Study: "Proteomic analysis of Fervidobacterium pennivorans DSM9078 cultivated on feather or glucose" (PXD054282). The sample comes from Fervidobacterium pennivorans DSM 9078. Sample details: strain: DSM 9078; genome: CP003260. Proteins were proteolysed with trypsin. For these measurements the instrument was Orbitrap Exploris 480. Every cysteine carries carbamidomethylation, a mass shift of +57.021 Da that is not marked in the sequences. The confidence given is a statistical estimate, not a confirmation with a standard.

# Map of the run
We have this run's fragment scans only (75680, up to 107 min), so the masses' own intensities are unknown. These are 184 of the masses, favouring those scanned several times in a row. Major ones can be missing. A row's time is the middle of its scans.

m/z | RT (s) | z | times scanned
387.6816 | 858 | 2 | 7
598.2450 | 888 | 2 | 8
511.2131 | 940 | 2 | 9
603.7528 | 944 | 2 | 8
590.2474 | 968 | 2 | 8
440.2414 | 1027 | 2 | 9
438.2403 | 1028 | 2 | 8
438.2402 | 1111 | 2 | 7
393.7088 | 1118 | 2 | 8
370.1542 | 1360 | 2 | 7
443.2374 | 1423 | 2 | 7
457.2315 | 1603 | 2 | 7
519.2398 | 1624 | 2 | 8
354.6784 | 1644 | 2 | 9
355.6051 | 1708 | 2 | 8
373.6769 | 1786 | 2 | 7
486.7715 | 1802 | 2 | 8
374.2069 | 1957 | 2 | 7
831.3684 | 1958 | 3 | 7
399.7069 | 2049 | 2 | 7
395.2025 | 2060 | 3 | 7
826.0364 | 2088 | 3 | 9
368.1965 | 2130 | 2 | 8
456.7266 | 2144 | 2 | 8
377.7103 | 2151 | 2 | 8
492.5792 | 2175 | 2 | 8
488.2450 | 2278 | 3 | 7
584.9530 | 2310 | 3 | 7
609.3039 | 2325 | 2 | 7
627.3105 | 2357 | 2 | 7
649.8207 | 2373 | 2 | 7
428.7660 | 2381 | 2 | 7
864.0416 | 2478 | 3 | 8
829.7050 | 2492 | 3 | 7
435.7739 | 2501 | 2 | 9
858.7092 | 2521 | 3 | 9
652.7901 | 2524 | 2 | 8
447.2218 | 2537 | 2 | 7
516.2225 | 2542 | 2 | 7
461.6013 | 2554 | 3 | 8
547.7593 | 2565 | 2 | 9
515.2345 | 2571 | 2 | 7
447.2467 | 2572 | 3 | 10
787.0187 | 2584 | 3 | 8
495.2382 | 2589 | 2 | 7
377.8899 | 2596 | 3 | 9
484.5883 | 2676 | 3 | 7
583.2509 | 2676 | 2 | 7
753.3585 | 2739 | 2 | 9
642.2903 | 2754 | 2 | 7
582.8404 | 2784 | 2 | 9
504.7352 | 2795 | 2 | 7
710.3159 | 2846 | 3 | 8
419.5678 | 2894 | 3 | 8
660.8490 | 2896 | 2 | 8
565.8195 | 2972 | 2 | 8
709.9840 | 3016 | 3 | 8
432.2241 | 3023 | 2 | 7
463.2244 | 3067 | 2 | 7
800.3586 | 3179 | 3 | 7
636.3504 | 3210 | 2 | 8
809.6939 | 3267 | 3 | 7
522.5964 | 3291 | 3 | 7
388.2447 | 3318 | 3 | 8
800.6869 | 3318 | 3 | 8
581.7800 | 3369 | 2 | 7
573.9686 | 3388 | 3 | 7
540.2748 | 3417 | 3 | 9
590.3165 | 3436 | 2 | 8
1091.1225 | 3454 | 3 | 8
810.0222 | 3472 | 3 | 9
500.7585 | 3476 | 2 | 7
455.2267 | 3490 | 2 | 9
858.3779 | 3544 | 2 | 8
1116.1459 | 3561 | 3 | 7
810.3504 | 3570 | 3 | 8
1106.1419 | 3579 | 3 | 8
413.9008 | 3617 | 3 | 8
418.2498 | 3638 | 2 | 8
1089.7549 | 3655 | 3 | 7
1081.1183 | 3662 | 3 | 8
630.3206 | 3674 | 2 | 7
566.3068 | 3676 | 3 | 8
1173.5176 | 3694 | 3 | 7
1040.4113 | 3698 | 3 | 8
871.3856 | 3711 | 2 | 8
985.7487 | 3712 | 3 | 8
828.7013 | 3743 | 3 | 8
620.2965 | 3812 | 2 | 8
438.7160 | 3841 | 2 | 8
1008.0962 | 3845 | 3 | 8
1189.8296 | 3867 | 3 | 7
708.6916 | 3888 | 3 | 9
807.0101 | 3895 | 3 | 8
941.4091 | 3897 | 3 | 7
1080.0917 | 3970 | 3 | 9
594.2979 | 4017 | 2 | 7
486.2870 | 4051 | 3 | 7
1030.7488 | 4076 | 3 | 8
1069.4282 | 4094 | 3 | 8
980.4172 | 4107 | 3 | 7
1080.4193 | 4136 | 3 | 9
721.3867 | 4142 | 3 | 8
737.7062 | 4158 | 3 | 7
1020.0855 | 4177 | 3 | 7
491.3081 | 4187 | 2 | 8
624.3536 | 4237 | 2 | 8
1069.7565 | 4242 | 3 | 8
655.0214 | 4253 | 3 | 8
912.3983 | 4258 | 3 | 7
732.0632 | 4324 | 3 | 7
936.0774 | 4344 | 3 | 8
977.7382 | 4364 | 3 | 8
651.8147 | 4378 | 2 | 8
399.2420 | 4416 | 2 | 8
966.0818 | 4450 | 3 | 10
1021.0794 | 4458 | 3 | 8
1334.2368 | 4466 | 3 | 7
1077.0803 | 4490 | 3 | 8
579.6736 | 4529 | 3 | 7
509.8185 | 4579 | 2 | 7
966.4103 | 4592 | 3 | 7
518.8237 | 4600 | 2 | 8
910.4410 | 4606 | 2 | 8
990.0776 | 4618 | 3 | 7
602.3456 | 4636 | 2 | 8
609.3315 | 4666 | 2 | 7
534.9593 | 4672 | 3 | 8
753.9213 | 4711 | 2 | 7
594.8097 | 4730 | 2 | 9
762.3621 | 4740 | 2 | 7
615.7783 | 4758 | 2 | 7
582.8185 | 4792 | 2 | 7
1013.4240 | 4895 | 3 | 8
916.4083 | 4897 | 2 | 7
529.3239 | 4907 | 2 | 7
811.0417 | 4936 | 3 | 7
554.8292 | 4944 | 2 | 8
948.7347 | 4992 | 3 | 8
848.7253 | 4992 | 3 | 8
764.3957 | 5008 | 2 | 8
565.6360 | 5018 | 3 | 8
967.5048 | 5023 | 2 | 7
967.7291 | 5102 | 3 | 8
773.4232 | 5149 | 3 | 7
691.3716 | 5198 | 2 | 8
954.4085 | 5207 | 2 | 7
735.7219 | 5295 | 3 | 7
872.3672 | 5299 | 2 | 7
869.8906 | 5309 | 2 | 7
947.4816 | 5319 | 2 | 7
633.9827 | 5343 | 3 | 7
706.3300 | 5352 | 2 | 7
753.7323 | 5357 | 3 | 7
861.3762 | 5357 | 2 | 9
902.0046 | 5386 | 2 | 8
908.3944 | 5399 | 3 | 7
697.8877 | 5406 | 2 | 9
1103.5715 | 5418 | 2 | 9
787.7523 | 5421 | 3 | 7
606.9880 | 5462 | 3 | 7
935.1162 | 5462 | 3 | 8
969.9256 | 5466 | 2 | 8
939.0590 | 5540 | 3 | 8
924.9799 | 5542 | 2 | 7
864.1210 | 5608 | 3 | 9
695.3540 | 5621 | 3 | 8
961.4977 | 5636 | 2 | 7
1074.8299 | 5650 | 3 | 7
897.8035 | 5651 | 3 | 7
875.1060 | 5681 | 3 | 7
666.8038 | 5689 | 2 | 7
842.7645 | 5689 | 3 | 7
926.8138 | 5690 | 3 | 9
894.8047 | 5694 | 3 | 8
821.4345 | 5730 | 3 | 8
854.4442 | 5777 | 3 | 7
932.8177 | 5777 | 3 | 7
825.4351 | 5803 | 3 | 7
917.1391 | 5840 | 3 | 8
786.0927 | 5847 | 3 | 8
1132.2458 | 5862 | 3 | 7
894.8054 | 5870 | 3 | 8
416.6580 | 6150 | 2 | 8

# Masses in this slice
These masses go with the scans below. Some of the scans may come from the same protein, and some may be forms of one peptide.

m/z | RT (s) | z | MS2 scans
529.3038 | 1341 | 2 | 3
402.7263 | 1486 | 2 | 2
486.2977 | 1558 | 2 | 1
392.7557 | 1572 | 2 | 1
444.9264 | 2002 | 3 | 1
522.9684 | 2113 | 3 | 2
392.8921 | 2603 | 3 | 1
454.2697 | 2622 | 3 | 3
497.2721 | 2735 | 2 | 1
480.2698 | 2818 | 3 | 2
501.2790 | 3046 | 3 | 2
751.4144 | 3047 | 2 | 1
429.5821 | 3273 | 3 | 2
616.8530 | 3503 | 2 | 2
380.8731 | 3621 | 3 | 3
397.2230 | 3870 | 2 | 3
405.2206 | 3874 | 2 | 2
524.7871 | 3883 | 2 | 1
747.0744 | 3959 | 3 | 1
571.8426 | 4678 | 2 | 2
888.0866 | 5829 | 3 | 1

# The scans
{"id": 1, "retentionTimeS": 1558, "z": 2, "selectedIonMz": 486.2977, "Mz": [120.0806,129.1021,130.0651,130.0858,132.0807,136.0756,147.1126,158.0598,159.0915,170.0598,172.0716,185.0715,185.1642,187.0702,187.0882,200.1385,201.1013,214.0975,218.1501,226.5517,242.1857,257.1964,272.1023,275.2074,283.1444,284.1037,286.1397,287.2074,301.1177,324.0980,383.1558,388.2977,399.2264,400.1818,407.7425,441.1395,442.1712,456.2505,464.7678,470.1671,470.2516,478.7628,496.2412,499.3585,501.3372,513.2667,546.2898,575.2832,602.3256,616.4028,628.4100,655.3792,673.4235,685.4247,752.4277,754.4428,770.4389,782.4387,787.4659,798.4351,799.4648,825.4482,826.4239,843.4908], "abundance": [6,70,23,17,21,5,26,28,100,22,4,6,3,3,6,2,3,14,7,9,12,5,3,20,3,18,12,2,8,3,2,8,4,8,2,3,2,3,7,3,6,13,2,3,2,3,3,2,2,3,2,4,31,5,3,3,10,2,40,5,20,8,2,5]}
Interpretation: KDNILAVAK, probability 0.80
From: Zn-dependent protease-like protein (Ferpe_1909, H9UEL5), if the peptide is right
Identified fragments: 147.1126 is y1; 218.1501 is y2; 501.3372 is y5; 843.4908 is y8; 655.3792 is b6; 754.4428 is b7; 129.1021 is y1-H2O; 130.0858 is y1-NH3; 200.1385 is y2-H2O

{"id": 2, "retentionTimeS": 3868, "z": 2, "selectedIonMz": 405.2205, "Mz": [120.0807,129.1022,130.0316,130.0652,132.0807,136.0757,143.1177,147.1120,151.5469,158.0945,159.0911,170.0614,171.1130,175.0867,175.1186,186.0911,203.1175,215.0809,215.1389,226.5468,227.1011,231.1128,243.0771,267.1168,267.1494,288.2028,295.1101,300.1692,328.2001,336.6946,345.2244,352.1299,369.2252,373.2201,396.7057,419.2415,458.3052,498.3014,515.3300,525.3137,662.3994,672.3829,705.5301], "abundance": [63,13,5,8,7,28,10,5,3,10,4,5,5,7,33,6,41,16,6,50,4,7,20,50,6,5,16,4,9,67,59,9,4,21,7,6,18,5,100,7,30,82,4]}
Interpretation: M(+15.99)FGIGIR, probability 0.99
From: Zn-dependent protease-like protein (Ferpe_1909, H9UEL5)
Identified fragments: 175.1186 is y1; 288.2028 is y2; 345.2244 is y3; 458.3052 is y4; 515.3300 is y5; 662.3994 is y6; 295.1101 is b2; 352.1299 is b3; 158.0945 is y1-NH3; 328.2001 is y3-NH3; 498.3014 is y5-NH3; 231.1128 is b2-CH4SO; 267.1168 is a2; 373.2201 is parent-CH4SO++; 396.7057 is parent-NH3++; 143.1177 is GI-CO internal; 171.1130 is GI internal; 120.0807 is Imm-F

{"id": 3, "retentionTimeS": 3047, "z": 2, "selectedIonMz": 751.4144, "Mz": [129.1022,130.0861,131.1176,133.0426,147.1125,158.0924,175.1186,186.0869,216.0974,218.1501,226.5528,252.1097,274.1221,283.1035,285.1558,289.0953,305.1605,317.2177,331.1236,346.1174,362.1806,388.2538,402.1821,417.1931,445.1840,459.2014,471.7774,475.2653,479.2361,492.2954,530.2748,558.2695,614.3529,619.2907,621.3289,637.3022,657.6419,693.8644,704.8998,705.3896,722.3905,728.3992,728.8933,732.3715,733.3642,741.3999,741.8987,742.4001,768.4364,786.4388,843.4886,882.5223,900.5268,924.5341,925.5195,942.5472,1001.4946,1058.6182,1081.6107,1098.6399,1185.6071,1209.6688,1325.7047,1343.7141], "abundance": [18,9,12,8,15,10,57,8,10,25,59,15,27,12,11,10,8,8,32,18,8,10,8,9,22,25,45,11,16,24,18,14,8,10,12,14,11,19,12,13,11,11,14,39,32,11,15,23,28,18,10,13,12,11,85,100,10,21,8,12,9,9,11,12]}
Interpretation: TNDLSKDNILAVAK, probability 0.99
From: Zn-dependent protease-like protein (Ferpe_1909, H9UEL5)
Identified fragments: 147.1125 is y1; 218.1501 is y2; 317.2177 is y3; 388.2538 is y4; 843.4886 is y8; 1058.6182 is y10; 216.0974 is b2; 331.1236 is b3; 1001.4946 is b9; 1185.6071 is b11; 129.1022 is y1-H2O; 130.0861 is y1-NH3; 742.4001 is parent-H2O++

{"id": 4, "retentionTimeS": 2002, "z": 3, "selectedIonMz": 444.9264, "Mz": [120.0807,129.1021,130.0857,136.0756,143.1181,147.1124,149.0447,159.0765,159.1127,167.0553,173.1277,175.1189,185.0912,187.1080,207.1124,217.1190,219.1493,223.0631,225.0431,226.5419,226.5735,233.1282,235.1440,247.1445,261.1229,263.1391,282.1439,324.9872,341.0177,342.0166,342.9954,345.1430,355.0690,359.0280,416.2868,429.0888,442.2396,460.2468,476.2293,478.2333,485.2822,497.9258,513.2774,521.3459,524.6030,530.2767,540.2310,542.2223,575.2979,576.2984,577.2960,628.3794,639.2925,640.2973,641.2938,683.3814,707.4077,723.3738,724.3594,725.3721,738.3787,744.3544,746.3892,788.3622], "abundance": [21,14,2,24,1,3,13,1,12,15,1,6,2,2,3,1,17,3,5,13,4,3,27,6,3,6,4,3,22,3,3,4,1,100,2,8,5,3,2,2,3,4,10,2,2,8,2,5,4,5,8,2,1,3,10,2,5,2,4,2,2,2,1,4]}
Interpretation: RVGEALGEVKFK, probability 0.90
From: Zn-dependent protease-like protein (Ferpe_1909, H9UEL5)
Identified fragments: 147.1124 is y1; 521.3459 is y4; 707.4077 is y6; 442.2396 is b4; 513.2774 is b5; 683.3814 is b7; 129.1021 is y1-H2O; 130.0857 is y1-NH3; 120.0807 is b2-NH3++; 485.2822 is a5

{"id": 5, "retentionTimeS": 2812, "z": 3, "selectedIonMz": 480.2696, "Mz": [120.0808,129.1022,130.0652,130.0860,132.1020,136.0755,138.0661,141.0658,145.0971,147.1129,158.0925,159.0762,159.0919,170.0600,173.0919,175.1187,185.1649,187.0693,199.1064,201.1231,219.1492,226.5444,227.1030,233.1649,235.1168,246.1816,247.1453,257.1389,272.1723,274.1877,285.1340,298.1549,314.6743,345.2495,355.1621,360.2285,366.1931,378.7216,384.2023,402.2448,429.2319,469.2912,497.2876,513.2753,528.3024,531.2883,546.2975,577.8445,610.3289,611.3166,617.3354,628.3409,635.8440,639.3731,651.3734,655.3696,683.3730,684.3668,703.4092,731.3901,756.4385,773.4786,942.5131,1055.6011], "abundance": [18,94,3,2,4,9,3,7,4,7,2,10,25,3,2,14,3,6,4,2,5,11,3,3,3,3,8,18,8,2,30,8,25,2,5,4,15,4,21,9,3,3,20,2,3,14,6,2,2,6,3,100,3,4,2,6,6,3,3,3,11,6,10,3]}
Interpretation: HFVLWKPEQVR, probability 0.99
From: Zn-dependent protease-like protein (Ferpe_1909, H9UEL5)
Identified fragments: 175.1187 is y1; 274.1877 is y2; 402.2448 is y3; 531.2883 is y4; 628.3409 is y5; 314.6743 is y5++; 756.4385 is y6; 378.7216 is y6++; 942.5131 is y7; 1055.6011 is y8; 528.3024 is y8++; 651.3734 is y10++; 285.1340 is b2; 384.2023 is b3; 497.2876 is b4; 683.3730 is b5; 158.0925 is y1-NH3; 513.2753 is y4-H2O; 610.3289 is y5-H2O; 611.3166 is y5-NH3; 366.1931 is b3-H2O; 257.1389 is a2; 469.2912 is a4; 655.3696 is a5; 199.1064 is PE-CO internal; 219.1492 is FV-CO internal; 227.1030 is PE internal; 247.1453 is FV internal; 355.1621 is PEQ internal; 360.2285 is FVL internal; 120.0808 is Imm-F; 159.0919 is Imm-W

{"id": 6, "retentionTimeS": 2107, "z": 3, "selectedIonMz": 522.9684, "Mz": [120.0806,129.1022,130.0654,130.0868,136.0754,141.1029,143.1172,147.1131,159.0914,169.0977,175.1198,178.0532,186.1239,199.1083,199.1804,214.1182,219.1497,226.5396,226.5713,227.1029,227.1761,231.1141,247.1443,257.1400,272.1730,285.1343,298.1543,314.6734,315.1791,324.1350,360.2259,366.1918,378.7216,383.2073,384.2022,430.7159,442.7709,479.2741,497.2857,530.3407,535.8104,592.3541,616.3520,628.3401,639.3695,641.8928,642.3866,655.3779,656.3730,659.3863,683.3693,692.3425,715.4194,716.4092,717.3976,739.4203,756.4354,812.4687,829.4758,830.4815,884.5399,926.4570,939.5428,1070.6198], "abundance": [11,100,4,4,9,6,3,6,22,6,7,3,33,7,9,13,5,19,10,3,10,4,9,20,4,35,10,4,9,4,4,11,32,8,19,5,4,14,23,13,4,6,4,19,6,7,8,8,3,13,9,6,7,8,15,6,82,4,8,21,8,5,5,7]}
Against scan 5, this peptide measures about 128.10 Da heavier. Shared peaks include scan 5's b2, b3, b4 and b5. Shifted by that mass, divided by the ion's charge: that scan's y3 to 530.3407 (y4 here), y4 to 659.3863 (y5 here), y5 to 756.4354 (y6 here), y5++ to 378.7216 (y6++ here), y6 to 884.5399 (y7 here).
Interpretation: HFVLWKPEQVRK, probability 0.99
From: Zn-dependent protease-like protein (Ferpe_1909, H9UEL5)
Identified fragments: 147.1131 is y1; 530.3407 is y4; 659.3863 is y5; 756.4354 is y6; 378.7216 is y6++; 884.5399 is y7; 442.7709 is y7++; 1070.6198 is y8; 535.8104 is y8++; 592.3541 is y9++; 641.8928 is y10++; 715.4194 is y11++; 285.1343 is b2; 384.2022 is b3; 497.2857 is b4; 683.3693 is b5; 129.1022 is y1-H2O; 130.0868 is y1-NH3; 739.4203 is y6-NH3; 366.1918 is b3-H2O; 479.2741 is b4-H2O; 257.1400 is a2; 199.1083 is PE-CO internal; 219.1497 is FV-CO internal; 227.1029 is PE internal; 247.1443 is FV internal; 360.2259 is FVL internal; 120.0806 is Imm-F; 159.0914 is Imm-W

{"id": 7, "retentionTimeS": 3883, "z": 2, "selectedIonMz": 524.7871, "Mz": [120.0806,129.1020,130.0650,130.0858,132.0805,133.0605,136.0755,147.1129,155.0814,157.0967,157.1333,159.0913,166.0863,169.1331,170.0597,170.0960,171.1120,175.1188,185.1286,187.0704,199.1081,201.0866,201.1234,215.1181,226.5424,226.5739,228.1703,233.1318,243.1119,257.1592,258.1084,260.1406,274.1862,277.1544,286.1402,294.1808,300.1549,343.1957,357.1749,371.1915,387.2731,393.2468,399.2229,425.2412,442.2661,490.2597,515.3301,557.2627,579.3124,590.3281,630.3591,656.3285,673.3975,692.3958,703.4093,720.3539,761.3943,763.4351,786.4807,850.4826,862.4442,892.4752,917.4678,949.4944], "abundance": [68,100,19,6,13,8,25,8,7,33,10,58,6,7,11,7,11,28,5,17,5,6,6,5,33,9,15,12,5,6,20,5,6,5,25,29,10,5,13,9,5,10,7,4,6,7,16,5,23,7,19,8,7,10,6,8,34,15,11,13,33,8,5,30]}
Interpretation: VGEALGEVKF, probability 0.99
From: Zn-dependent protease-like protein (Ferpe_1909, H9UEL5)
Identified fragments: 166.0863 is y1; 294.1808 is y2; 393.2468 is y3; 579.3124 is y5; 692.3958 is y6; 763.4351 is y7; 892.4752 is y8; 949.4944 is y9; 157.0967 is b2; 286.1402 is b3; 357.1749 is b4; 656.3285 is b7; 277.1544 is y2-NH3; 129.1020 is a2; 258.1084 is GEA internal; 300.1549 is LGE internal; 371.1915 is GEAL internal; 399.2229 is LGEV internal; 120.0806 is Imm-F

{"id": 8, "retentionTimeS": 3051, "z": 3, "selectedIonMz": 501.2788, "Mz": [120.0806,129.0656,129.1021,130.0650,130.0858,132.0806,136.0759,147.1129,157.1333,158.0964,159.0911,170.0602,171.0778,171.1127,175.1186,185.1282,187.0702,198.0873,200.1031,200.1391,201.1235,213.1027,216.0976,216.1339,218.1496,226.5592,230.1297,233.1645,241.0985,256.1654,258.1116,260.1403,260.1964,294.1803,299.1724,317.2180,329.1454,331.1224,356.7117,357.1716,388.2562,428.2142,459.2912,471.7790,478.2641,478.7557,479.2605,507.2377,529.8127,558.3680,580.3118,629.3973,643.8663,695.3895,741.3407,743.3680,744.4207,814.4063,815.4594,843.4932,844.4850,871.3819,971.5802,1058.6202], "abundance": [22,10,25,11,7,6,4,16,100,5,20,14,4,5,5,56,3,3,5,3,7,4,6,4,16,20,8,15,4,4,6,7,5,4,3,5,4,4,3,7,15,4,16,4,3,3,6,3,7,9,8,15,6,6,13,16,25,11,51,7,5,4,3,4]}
Same neutral mass as scan 3, in a different charge state and at about the same time. The peaks in common include scan 3's b2, b3, y1, y2, y3, y4, y8 and y10.
Interpretation: TNDLSKDNILAVAK, probability 0.99
From: Zn-dependent protease-like protein (Ferpe_1909, H9UEL5)
Identified fragments: 147.1129 is y1; 218.1496 is y2; 317.2180 is y3; 388.2562 is y4; 843.4932 is y8; 971.5802 is y9; 1058.6202 is y10; 529.8127 is y10++; 643.8663 is y12++; 216.0976 is b2; 331.1224 is b3; 129.1021 is y1-H2O; 130.0858 is y1-NH3; 200.1391 is y2-H2O; 201.1235 is y2-NH3; 198.0873 is b2-H2O; 871.3819 is b8-NH3

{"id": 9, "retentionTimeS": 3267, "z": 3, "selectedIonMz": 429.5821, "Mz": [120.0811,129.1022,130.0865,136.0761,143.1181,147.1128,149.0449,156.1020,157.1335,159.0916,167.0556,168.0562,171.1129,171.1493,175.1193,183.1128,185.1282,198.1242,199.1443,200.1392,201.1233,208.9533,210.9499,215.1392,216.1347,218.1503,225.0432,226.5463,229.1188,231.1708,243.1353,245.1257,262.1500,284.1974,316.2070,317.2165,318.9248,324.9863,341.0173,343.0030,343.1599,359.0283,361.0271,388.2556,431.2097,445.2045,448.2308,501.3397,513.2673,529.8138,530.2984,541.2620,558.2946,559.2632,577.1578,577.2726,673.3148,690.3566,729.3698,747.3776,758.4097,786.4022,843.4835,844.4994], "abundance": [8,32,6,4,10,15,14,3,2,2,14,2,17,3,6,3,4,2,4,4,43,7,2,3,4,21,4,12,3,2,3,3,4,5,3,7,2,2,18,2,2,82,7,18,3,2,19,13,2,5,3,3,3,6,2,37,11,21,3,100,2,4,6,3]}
Relative to scan 3, this peptide measures about 215.09 Da lighter. The peaks in common include scan 3's y1, y2, y3, y4 and y8. Shifted by that mass: scan 3's b9 to 786.4022 (b7 here).
Interpretation: DLSKDNILAVAK, probability 0.99
From: Zn-dependent protease-like protein (Ferpe_1909, H9UEL5)
Identified fragments: 147.1128 is y1; 218.1503 is y2; 317.2165 is y3; 388.2556 is y4; 501.3397 is y5; 843.4835 is y8; 529.8138 is y10++; 229.1188 is b2; 673.3148 is b6; 786.4022 is b7; 129.1022 is y1-H2O; 130.0865 is y1-NH3; 200.1392 is y2-H2O; 541.2620 is b5-H2O; 201.1233 is a2; 758.4097 is a7; 284.1974 is LAV internal; 343.1599 is DNI internal; 445.2045 is SKDN internal

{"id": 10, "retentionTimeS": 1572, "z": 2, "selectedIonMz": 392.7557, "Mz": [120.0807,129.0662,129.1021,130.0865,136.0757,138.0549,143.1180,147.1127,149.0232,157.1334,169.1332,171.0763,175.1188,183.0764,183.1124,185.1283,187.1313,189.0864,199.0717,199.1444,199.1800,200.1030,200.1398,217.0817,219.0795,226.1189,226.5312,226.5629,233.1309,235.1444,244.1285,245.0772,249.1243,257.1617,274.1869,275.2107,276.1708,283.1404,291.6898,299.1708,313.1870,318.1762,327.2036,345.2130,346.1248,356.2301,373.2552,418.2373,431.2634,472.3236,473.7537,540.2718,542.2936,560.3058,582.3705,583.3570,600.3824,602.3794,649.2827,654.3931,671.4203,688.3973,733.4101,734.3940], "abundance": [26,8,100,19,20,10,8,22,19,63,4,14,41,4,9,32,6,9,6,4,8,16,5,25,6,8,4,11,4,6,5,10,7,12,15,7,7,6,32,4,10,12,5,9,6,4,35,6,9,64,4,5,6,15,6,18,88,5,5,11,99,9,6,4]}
Interpretation: IAQVVVR, probability 0.99
From: Zn-dependent protease-like protein (Ferpe_1909, H9UEL5)
Identified fragments: 175.1188 is y1; 274.1869 is y2; 373.2552 is y3; 472.3236 is y4; 600.3824 is y5; 671.4203 is y6; 185.1283 is b2; 313.1870 is b3; 257.1617 is y2-NH3; 356.2301 is y3-NH3; 583.3570 is y5-NH3; 654.3931 is y6-NH3; 157.1334 is a2; 199.1444 is VV internal; 200.1030 is AQ internal; 299.1708 is AQV internal; 327.2036 is QVV internal

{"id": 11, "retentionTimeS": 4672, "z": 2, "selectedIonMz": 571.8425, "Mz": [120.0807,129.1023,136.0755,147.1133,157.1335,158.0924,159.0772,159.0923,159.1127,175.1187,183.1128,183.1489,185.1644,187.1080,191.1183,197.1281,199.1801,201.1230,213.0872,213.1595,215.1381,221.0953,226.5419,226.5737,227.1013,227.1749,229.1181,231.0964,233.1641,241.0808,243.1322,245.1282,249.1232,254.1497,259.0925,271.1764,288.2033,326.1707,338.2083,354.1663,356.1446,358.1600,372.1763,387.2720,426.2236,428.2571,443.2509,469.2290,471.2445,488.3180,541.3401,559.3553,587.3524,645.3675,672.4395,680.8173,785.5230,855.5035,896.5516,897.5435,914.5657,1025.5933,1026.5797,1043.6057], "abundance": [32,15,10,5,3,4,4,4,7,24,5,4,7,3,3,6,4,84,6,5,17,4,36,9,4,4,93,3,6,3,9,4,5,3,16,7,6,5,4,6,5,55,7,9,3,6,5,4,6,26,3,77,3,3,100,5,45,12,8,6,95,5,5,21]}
Interpretation: VEEILATVLR, probability 0.99
From: Zn-dependent protease-like protein (Ferpe_1909, H9UEL5)
Identified fragments: 175.1187 is y1; 288.2033 is y2; 387.2720 is y3; 488.3180 is y4; 559.3553 is y5; 672.4395 is y6; 785.5230 is y7; 914.5657 is y8; 1043.6057 is y9; 229.1181 is b2; 358.1600 is b3; 471.2445 is b4; 158.0924 is y1-NH3; 271.1764 is y2-NH3; 541.3401 is y5-H2O; 896.5516 is y8-H2O; 897.5435 is y8-NH3; 1025.5933 is y9-H2O; 1026.5797 is y9-NH3; 201.1230 is a2; 443.2509 is a4; 185.1644 is VL-CO internal; 199.1801 is IL-CO internal; 213.1595 is VL internal; 215.1381 is EI-CO internal; 227.1749 is IL internal; 231.0964 is EE-CO internal; 241.0808 is EE-H2O internal; 243.1322 is EI internal; 259.0925 is EE internal; 354.1663 is EEI-H2O internal; 372.1763 is EEI internal

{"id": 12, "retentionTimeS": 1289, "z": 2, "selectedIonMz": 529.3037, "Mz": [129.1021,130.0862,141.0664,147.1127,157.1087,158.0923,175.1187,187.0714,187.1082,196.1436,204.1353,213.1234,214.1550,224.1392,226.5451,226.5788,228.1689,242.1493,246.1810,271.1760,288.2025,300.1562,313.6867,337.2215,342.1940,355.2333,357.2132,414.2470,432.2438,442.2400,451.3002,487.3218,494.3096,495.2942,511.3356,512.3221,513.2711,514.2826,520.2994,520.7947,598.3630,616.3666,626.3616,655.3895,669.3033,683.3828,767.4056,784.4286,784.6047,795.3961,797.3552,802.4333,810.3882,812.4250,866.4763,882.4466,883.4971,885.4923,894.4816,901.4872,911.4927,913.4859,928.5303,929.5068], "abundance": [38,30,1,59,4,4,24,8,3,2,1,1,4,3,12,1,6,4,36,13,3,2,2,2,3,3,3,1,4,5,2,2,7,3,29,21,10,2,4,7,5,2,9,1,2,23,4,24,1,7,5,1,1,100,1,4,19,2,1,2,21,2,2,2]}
Against scan 4, this peptide measures about 275.16 Da lighter. The peaks in common include that scan's b4, b7 and y1. Moved by the same mass: scan 4's y4 to 246.1810 (y2 here), y6 to 432.2438 (y4 here).
Interpretation: RVGEALGEVK, probability 0.99
From: Zn-dependent protease-like protein (Ferpe_1909, H9UEL5)
Identified fragments: 147.1127 is y1; 246.1810 is y2; 432.2438 is y4; 616.3666 is y6; 802.4333 is y8; 442.2400 is b4; 626.3616 is b6; 313.6867 is b6++; 683.3828 is b7; 342.1940 is b7++; 812.4250 is b8; 911.4927 is b9; 129.1021 is y1-H2O; 130.0862 is y1-NH3; 228.1689 is y2-H2O; 357.2132 is y3-H2O; 795.3961 is b8-NH3; 414.2470 is a4; 598.3630 is a6; 655.3895 is a7; 784.4286 is a8; 883.4971 is a9; 520.2994 is parent-H2O++; 520.7947 is parent-NH3++; 187.0714 is GE internal; 242.1493 is ALG internal; 300.1562 is LGE internal

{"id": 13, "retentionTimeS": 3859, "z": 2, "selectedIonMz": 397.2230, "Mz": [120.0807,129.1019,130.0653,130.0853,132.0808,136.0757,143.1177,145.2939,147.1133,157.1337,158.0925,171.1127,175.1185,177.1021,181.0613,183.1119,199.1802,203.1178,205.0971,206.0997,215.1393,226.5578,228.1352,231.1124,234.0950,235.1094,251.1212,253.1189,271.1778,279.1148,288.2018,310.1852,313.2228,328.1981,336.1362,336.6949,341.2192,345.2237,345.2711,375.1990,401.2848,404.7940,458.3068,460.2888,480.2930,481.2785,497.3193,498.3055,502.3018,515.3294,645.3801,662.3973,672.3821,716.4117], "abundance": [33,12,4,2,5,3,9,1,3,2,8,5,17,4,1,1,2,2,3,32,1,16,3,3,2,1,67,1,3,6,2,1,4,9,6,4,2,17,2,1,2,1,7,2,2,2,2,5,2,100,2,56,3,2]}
Relative to scan 2, the neutral mass is about 16.00 Da lighter. The peaks in common include that scan's y1, y2, y3, y4, y5 and y6. Shifted by that mass: that scan's b2 to 279.1148, b3 to 336.1362.
Interpretation: MFGIGIR, probability 0.99
From: Zn-dependent protease-like protein (Ferpe_1909, H9UEL5)
Identified fragments: 175.1185 is y1; 288.2018 is y2; 345.2237 is y3; 458.3068 is y4; 515.3294 is y5; 662.3973 is y6; 279.1148 is b2; 336.1362 is b3; 158.0925 is y1-NH3; 271.1778 is y2-NH3; 328.1981 is y3-NH3; 498.3055 is y5-NH3; 251.1212 is a2; 143.1177 is GI-CO internal; 171.1127 is GI internal; 177.1021 is FG-CO internal; 205.0971 is FG internal; 228.1352 is GIG internal; 341.2192 is GIGI internal; 375.1990 is FGIG internal; 120.0807 is Imm-F

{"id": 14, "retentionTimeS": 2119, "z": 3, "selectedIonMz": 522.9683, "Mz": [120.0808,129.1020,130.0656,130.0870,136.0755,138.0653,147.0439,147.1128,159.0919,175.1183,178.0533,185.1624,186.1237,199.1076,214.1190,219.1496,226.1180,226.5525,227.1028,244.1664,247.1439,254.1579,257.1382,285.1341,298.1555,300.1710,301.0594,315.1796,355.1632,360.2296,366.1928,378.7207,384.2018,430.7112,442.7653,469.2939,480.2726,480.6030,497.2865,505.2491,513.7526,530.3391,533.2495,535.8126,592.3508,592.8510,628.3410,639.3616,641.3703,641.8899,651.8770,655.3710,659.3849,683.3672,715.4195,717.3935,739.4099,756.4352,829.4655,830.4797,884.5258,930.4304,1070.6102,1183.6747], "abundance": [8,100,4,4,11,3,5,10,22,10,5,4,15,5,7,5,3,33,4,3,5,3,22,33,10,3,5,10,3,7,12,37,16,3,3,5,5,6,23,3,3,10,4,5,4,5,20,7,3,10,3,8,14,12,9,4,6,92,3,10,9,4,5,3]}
The same precursor as scan 6 and at about the same time. The peaks in common include that scan's y6++, y7, y7++, y8, y8++, y9++, y10++ and y11++.
Interpretation: HFVLWKPEQVRK, probability 0.99
From: Zn-dependent protease-like protein (Ferpe_1909, H9UEL5)
Identified fragments: 147.1128 is y1; 530.3391 is y4; 659.3849 is y5; 756.4352 is y6; 378.7207 is y6++; 884.5258 is y7; 442.7653 is y7++; 1070.6102 is y8; 535.8126 is y8++; 592.3508 is y9++; 641.8899 is y10++; 715.4195 is y11++; 285.1341 is b2; 384.2018 is b3; 497.2865 is b4; 683.3672 is b5; 129.1020 is y1-H2O; 130.0870 is y1-NH3; 641.3703 is y5-H2O; 739.4099 is y6-NH3; 366.1928 is b3-H2O; 257.1382 is a2; 469.2939 is a4; 655.3710 is a5; 199.1076 is PE-CO internal; 219.1496 is FV-CO internal; 227.1028 is PE internal; 247.1439 is FV internal; 300.1710 is LW internal; 315.1796 is WK internal; 355.1632 is PEQ internal; 360.2296 is FVL internal; 120.0808 is Imm-F; 159.0919 is Imm-W

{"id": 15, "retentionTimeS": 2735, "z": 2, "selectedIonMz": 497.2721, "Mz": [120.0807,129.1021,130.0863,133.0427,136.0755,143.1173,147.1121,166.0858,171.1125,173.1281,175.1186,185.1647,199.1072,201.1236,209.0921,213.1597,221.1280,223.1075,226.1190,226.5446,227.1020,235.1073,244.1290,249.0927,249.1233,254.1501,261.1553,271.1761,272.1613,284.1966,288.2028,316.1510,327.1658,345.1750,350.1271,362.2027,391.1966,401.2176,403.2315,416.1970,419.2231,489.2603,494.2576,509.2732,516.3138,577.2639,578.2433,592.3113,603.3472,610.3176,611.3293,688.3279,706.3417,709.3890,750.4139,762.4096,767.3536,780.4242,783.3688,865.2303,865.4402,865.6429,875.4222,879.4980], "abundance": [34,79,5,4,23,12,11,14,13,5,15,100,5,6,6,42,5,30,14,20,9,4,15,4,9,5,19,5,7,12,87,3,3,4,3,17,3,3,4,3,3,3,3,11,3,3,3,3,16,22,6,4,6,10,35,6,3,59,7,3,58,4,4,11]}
Interpretation: KDFSIDLR, probability 0.80 / KDFSIDIR, probability 0.15
From: Zn-dependent protease-like protein (Ferpe_1909, H9UEL5)
Identified fragments, taking the likeliest candidate: 175.1186 is y1; 288.2028 is y2; 403.2315 is y3; 516.3138 is y4; 603.3472 is y5; 750.4139 is y6; 865.4402 is y7; 244.1290 is b2; 391.1966 is b3; 706.3417 is b6; 271.1761 is y2-NH3; 226.1190 is b2-H2O; 227.1020 is b2-NH3; 688.3279 is b6-H2O; 316.1510 is SID internal; 120.0807 is Imm-F

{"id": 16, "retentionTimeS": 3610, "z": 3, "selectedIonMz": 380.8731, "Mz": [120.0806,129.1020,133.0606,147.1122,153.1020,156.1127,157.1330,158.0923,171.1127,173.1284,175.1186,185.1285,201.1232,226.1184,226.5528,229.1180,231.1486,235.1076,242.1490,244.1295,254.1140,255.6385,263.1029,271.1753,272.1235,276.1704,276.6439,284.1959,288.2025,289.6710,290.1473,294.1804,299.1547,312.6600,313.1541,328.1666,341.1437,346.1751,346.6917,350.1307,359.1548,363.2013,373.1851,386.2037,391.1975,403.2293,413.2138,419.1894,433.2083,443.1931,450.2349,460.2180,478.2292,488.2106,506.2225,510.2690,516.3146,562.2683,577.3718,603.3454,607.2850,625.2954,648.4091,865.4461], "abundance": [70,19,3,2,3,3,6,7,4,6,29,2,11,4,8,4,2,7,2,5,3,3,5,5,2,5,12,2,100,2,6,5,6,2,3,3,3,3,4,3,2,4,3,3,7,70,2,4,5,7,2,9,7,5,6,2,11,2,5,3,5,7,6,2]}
Interpretation: FKDFSIDLR, probability 0.99
From: Zn-dependent protease-like protein (Ferpe_1909, H9UEL5)
Identified fragments: 175.1186 is y1; 288.2025 is y2; 403.2293 is y3; 516.3146 is y4; 603.3454 is y5; 865.4461 is y7; 276.1704 is b2; 391.1975 is b3; 625.2954 is b5; 313.1541 is b5++; 158.0923 is y1-NH3; 271.1753 is y2-NH3; 386.2037 is y3-NH3; 373.1851 is b3-H2O; 607.2850 is b5-H2O; 363.2013 is a3; 173.1284 is SI-CO internal; 201.1232 is SI internal; 229.1180 is ID internal; 235.1076 is FS internal; 244.1295 is KD internal; 263.1029 is DF internal; 478.2292 is KDFS internal; 120.0806 is Imm-F

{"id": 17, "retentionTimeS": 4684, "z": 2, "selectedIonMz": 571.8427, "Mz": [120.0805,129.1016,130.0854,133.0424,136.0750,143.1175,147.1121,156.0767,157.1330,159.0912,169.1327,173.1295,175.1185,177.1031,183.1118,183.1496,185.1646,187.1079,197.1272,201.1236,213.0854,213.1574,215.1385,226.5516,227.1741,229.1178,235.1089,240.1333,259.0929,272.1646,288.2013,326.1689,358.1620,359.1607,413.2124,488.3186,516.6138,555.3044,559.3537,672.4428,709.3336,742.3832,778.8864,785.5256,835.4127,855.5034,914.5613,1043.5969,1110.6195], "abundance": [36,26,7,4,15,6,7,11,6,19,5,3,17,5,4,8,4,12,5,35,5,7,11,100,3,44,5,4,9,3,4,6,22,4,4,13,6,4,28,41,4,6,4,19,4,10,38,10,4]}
Same precursor as scan 11 and at about the same time. Recurring here: scan 11's y1, y2, y4, y5, y6, y7, y8 and y9.
Interpretation: VEEILATVLR, probability 0.99
From: Zn-dependent protease-like protein (Ferpe_1909, H9UEL5)
Identified fragments: 175.1185 is y1; 288.2013 is y2; 488.3186 is y4; 559.3537 is y5; 672.4428 is y6; 785.5256 is y7; 914.5613 is y8; 1043.5969 is y9; 229.1178 is b2; 358.1620 is b3; 201.1236 is a2; 185.1646 is VL-CO internal; 213.1574 is VL internal; 227.1741 is IL internal; 259.0929 is EE internal

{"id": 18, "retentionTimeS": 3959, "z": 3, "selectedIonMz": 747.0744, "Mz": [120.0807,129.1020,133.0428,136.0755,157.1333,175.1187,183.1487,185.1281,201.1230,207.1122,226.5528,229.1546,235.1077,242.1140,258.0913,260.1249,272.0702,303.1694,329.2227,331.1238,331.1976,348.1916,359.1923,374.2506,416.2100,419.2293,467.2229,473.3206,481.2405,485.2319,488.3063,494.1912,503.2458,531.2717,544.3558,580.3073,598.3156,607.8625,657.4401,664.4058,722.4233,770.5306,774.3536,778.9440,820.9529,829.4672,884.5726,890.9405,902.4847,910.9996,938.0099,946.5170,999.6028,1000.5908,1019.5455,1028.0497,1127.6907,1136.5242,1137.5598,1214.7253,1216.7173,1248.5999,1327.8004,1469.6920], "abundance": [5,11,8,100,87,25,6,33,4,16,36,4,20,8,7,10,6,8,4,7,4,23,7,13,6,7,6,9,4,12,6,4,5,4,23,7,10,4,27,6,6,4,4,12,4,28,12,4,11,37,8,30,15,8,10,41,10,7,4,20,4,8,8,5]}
Interpretation: AIYAYTNDLSKDNILAVAKR, probability 0.99
From: Zn-dependent protease-like protein (Ferpe_1909, H9UEL5)
Identified fragments: 175.1187 is y1; 374.2506 is y3; 473.3206 is y4; 544.3558 is y5; 657.4401 is y6; 329.2227 is y6++; 770.5306 is y7; 884.5726 is y8; 999.6028 is y9; 1127.6907 is y10; 1214.7253 is y11; 607.8625 is y11++; 1327.8004 is y12; 664.4058 is y12++; 778.9440 is y14++; 829.4672 is y15++; 910.9996 is y16++; 946.5170 is y17++; 1028.0497 is y18++; 185.1281 is b2; 348.1916 is b3; 419.2293 is b4; 1469.6920 is b13; 820.9529 is y15-NH3++; 902.4847 is y16-NH3++; 938.0099 is y17-NH3++; 1019.5455 is y18-NH3++; 157.1333 is a2; 201.1230 is LS internal; 207.1122 is YA-CO internal; 235.1077 is YA internal; 331.1238 is TND internal; 494.1912 is YTND internal; 136.0755 is Imm-Y

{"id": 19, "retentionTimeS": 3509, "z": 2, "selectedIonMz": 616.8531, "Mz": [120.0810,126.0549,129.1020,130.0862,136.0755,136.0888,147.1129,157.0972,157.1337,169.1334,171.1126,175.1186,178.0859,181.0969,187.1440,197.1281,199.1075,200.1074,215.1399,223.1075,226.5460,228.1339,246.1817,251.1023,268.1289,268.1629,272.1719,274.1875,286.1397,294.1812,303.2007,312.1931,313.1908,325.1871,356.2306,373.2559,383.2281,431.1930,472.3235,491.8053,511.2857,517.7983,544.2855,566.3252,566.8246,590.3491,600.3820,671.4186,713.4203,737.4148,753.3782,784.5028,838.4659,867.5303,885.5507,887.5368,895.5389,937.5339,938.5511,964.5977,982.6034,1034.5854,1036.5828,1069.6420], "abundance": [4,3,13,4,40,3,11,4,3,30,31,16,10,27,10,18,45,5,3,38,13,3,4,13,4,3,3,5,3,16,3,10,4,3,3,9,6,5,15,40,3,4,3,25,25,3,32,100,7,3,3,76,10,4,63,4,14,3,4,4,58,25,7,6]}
Relative to scan 10, this peptide measures about 448.19 Da heavier. Shared peaks include scan 10's y1, y2, y3, y4, y5 and y6.
Interpretation: YSPTIAQVVVR, probability 0.99
From: Zn-dependent protease-like protein (Ferpe_1909, H9UEL5)
Identified fragments: 175.1186 is y1; 274.1875 is y2; 373.2559 is y3; 472.3235 is y4; 600.3820 is y5; 671.4186 is y6; 784.5028 is y7; 885.5507 is y8; 982.6034 is y9; 491.8053 is y9++; 1069.6420 is y10; 251.1023 is b2; 356.2306 is y3-NH3; 964.5977 is y9-H2O; 431.1930 is b4-H2O; 223.1075 is a2; 171.1126 is PT-CO internal; 181.0969 is PT-H2O internal; 187.1440 is TI-CO internal; 199.1075 is PT internal; 215.1399 is TI internal; 228.1339 is QV internal; 268.1289 is SPT-H2O internal; 286.1397 is SPT internal; 312.1931 is PTI internal; 383.2281 is PTIA internal; 511.2857 is PTIAQ internal; 136.0755 is Imm-Y
Probable second peptide in the scan: VPPVTFTGSVVK, 2+, precursor 615.86. Ions: 147.1129 is y1; 197.1281 is b2; 246.1817 is y2; 294.1812 is b3; 590.3491 is y6; 737.4148 is y7; 838.4659 is y8; 937.5339 is y9; 1034.5854 is y10

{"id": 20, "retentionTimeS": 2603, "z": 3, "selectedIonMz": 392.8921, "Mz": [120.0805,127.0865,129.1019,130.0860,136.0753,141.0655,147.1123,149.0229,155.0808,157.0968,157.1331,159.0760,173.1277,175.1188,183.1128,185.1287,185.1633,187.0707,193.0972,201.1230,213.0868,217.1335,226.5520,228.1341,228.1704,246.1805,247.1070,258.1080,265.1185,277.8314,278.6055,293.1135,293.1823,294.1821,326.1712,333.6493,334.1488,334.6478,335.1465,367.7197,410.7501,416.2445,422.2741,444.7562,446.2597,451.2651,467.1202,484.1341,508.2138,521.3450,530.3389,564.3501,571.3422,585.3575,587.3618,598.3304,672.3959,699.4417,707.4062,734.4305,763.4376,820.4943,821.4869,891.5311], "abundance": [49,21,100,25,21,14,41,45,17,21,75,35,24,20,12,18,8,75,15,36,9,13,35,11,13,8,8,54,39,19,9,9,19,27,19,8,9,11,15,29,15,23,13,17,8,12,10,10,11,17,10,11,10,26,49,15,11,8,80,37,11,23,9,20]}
Against scan 7, the neutral mass is about 128.09 Da heavier. Shared peaks include scan 7's b2. Shifted by that mass: that scan's y1 to 294.1821 (y2 here), y2 to 422.2741 (y3 here), y3 to 521.3450 (y4 here), y5 to 707.4062 (y6 here), y6 to 820.4943 (y7 here).
Interpretation: VGEALGEVKFK, probability 0.99
From: Zn-dependent protease-like protein (Ferpe_1909, H9UEL5)
Identified fragments: 147.1123 is y1; 294.1821 is y2; 422.2741 is y3; 521.3450 is y4; 707.4062 is y6; 820.4943 is y7; 410.7501 is y7++; 891.5311 is y8; 157.0968 is b2; 130.0860 is y1-NH3; 129.1019 is a2; 258.1080 is GEA internal; 120.0805 is Imm-F

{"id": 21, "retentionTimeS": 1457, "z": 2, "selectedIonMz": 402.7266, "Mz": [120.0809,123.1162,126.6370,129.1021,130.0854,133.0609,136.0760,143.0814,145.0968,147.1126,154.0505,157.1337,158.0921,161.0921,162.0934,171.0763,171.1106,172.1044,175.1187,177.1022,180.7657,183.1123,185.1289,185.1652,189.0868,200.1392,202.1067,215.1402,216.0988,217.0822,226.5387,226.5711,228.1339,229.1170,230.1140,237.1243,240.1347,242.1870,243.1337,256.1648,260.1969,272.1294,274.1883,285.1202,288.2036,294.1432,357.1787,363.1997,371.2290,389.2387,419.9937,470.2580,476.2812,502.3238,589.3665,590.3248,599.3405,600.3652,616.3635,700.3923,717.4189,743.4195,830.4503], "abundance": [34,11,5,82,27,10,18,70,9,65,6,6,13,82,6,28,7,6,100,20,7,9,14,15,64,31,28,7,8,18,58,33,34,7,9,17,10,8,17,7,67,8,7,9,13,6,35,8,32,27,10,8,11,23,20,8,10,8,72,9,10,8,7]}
Interpretation: STNIELK, probability 0.99
From: Zn-dependent protease-like protein (Ferpe_1909, H9UEL5)
Identified fragments: 147.1126 is y1; 260.1969 is y2; 389.2387 is y3; 502.3238 is y4; 616.3635 is y5; 717.4189 is y6; 189.0868 is b2; 129.1021 is y1-H2O; 130.0854 is y1-NH3; 242.1870 is y2-H2O; 371.2290 is y3-H2O; 599.3405 is y5-NH3; 700.3923 is y6-NH3; 171.0763 is b2-H2O; 285.1202 is b3-H2O; 161.0921 is a2; 357.1787 is NIE internal; 470.2580 is NIEL internal; 162.0934 is a2 13C

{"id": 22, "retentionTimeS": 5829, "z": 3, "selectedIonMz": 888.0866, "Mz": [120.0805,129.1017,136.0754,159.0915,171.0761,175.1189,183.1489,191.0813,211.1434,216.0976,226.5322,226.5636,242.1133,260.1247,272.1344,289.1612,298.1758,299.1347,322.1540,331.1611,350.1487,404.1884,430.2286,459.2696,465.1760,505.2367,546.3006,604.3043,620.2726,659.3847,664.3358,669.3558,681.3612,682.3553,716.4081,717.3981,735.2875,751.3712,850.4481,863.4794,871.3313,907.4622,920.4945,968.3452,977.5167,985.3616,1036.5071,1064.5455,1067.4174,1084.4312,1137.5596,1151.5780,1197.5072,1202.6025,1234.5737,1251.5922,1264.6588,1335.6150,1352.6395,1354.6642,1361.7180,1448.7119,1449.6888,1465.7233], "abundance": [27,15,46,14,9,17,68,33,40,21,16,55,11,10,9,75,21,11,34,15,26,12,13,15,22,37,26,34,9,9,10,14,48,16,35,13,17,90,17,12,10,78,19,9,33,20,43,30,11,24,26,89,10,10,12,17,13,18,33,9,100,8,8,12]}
Interpretation: YWDYDQNVLITNTEGVFVTDNR, probability 0.99
From: Zn-dependent protease-like protein (Ferpe_1909, H9UEL5)
Identified fragments: 175.1189 is y1; 289.1612 is y2; 404.1884 is y3; 505.2367 is y4; 604.3043 is y5; 751.3712 is y6; 850.4481 is y7; 907.4622 is y8; 1036.5071 is y9; 1137.5596 is y10; 1251.5922 is y11; 1352.6395 is y12; 1465.7233 is y13; 350.1487 is b2; 465.1760 is b3; 871.3313 is b6; 985.3616 is b7; 1084.4312 is b8; 1197.5072 is b9; 272.1344 is y2-NH3; 1234.5737 is y11-NH3; 1335.6150 is y12-NH3; 1448.7119 is y13-NH3; 968.3452 is b7-NH3; 1067.4174 is b8-NH3; 322.1540 is a2; 216.0976 is TN internal; 430.2286 is ITNT internal; 120.0805 is Imm-F; 136.0754 is Imm-Y; 159.0915 is Imm-W

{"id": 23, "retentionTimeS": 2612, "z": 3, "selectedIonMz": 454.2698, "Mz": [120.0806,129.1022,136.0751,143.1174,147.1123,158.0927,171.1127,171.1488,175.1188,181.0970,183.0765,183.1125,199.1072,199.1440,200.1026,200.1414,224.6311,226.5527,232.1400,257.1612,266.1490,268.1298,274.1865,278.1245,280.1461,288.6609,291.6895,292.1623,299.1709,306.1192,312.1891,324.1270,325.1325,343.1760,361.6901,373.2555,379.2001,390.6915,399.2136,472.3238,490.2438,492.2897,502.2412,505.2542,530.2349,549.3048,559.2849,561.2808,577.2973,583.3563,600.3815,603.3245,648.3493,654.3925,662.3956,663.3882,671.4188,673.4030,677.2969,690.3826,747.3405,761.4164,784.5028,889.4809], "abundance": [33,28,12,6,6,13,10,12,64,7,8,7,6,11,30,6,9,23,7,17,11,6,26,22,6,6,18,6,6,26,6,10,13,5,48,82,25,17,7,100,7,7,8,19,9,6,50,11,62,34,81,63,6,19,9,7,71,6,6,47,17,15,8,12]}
Against scan 19, this peptide measures about 128.10 Da heavier. The peaks in common include scan 19's y1, y2, y3, y4, y5, y6 and y7. Shifted by that mass: that scan's b2 to 379.2001 (b3 here).
Interpretation: KYSPTIAQVVVR, probability 0.99
From: Zn-dependent protease-like protein (Ferpe_1909, H9UEL5)
Identified fragments: 175.1188 is y1; 274.1865 is y2; 373.2555 is y3; 472.3238 is y4; 600.3815 is y5; 671.4188 is y6; 784.5028 is y7; 292.1623 is b2; 379.2001 is b3; 577.2973 is b5; 690.3826 is b6; 761.4164 is b7; 889.4809 is b8; 158.0927 is y1-NH3; 257.1612 is y2-NH3; 583.3563 is y5-NH3; 654.3925 is y6-NH3; 181.0970 is b3-H2O++; 559.2849 is b5-H2O; 280.1461 is b5-H2O++; 549.3048 is a5; 171.1127 is PT-CO internal; 171.1488 is VV-CO internal; 199.1072 is PT internal; 199.1440 is VV internal; 200.1026 is AQ internal; 299.1709 is AQV internal; 312.1891 is PTI internal; 136.0751 is Imm-Y

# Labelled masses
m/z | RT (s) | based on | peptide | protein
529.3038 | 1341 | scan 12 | RVGEALGEVK | Zn-dependent protease-like protein (H9UEL5)
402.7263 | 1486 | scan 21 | STNIELK | Zn-dependent protease-like protein (H9UEL5)
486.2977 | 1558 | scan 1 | KDNILAVAK (uncertain) | Zn-dependent protease-like protein (H9UEL5), if the peptide is right
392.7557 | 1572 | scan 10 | IAQVVVR | Zn-dependent protease-like protein (H9UEL5)
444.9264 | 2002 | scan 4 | RVGEALGEVKFK | Zn-dependent protease-like protein (H9UEL5)
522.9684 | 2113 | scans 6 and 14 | HFVLWKPEQVRK | Zn-dependent protease-like protein (H9UEL5)
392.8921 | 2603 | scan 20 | VGEALGEVKFK | Zn-dependent protease-like protein (H9UEL5)
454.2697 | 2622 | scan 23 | KYSPTIAQVVVR | Zn-dependent protease-like protein (H9UEL5)
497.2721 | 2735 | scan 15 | KDFSIDLR (I or L uncertain) | Zn-dependent protease-like protein (H9UEL5)
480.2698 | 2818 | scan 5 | HFVLWKPEQVR | Zn-dependent protease-like protein (H9UEL5)
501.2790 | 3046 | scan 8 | TNDLSKDNILAVAK | Zn-dependent protease-like protein (H9UEL5)
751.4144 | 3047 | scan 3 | TNDLSKDNILAVAK | Zn-dependent protease-like protein (H9UEL5)
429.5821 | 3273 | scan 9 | DLSKDNILAVAK | Zn-dependent protease-like protein (H9UEL5)
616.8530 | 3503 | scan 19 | YSPTIAQVVVR | Zn-dependent protease-like protein (H9UEL5)
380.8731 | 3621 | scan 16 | FKDFSIDLR | Zn-dependent protease-like protein (H9UEL5)
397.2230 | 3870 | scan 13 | MFGIGIR | Zn-dependent protease-like protein (H9UEL5)
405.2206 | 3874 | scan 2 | M(+15.99)FGIGIR | Zn-dependent protease-like protein (H9UEL5)
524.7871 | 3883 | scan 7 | VGEALGEVKF | Zn-dependent protease-like protein (H9UEL5)
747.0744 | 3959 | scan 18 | AIYAYTNDLSKDNILAVAKR | Zn-dependent protease-like protein (H9UEL5)
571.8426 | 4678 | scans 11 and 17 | VEEILATVLR | Zn-dependent protease-like protein (H9UEL5)
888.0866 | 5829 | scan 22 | YWDYDQNVLITNTEGVFVTDNR | Zn-dependent protease-like protein (H9UEL5)

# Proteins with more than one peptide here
- Scans 2, 3, 4, 5, 6, 7, 8, 9, 10, 11, 12, 13, 14, 15, 16, 17, 18, 19, 20, 21, 22 and 23: 18 peptides of Zn-dependent protease-like protein (Ferpe_1909, H9UEL5). These scans cover residues 10-19, 34-40, 52-58, 65-102, 110-121 and 137-170 of its 465 residues. Scan 1 may belong here too.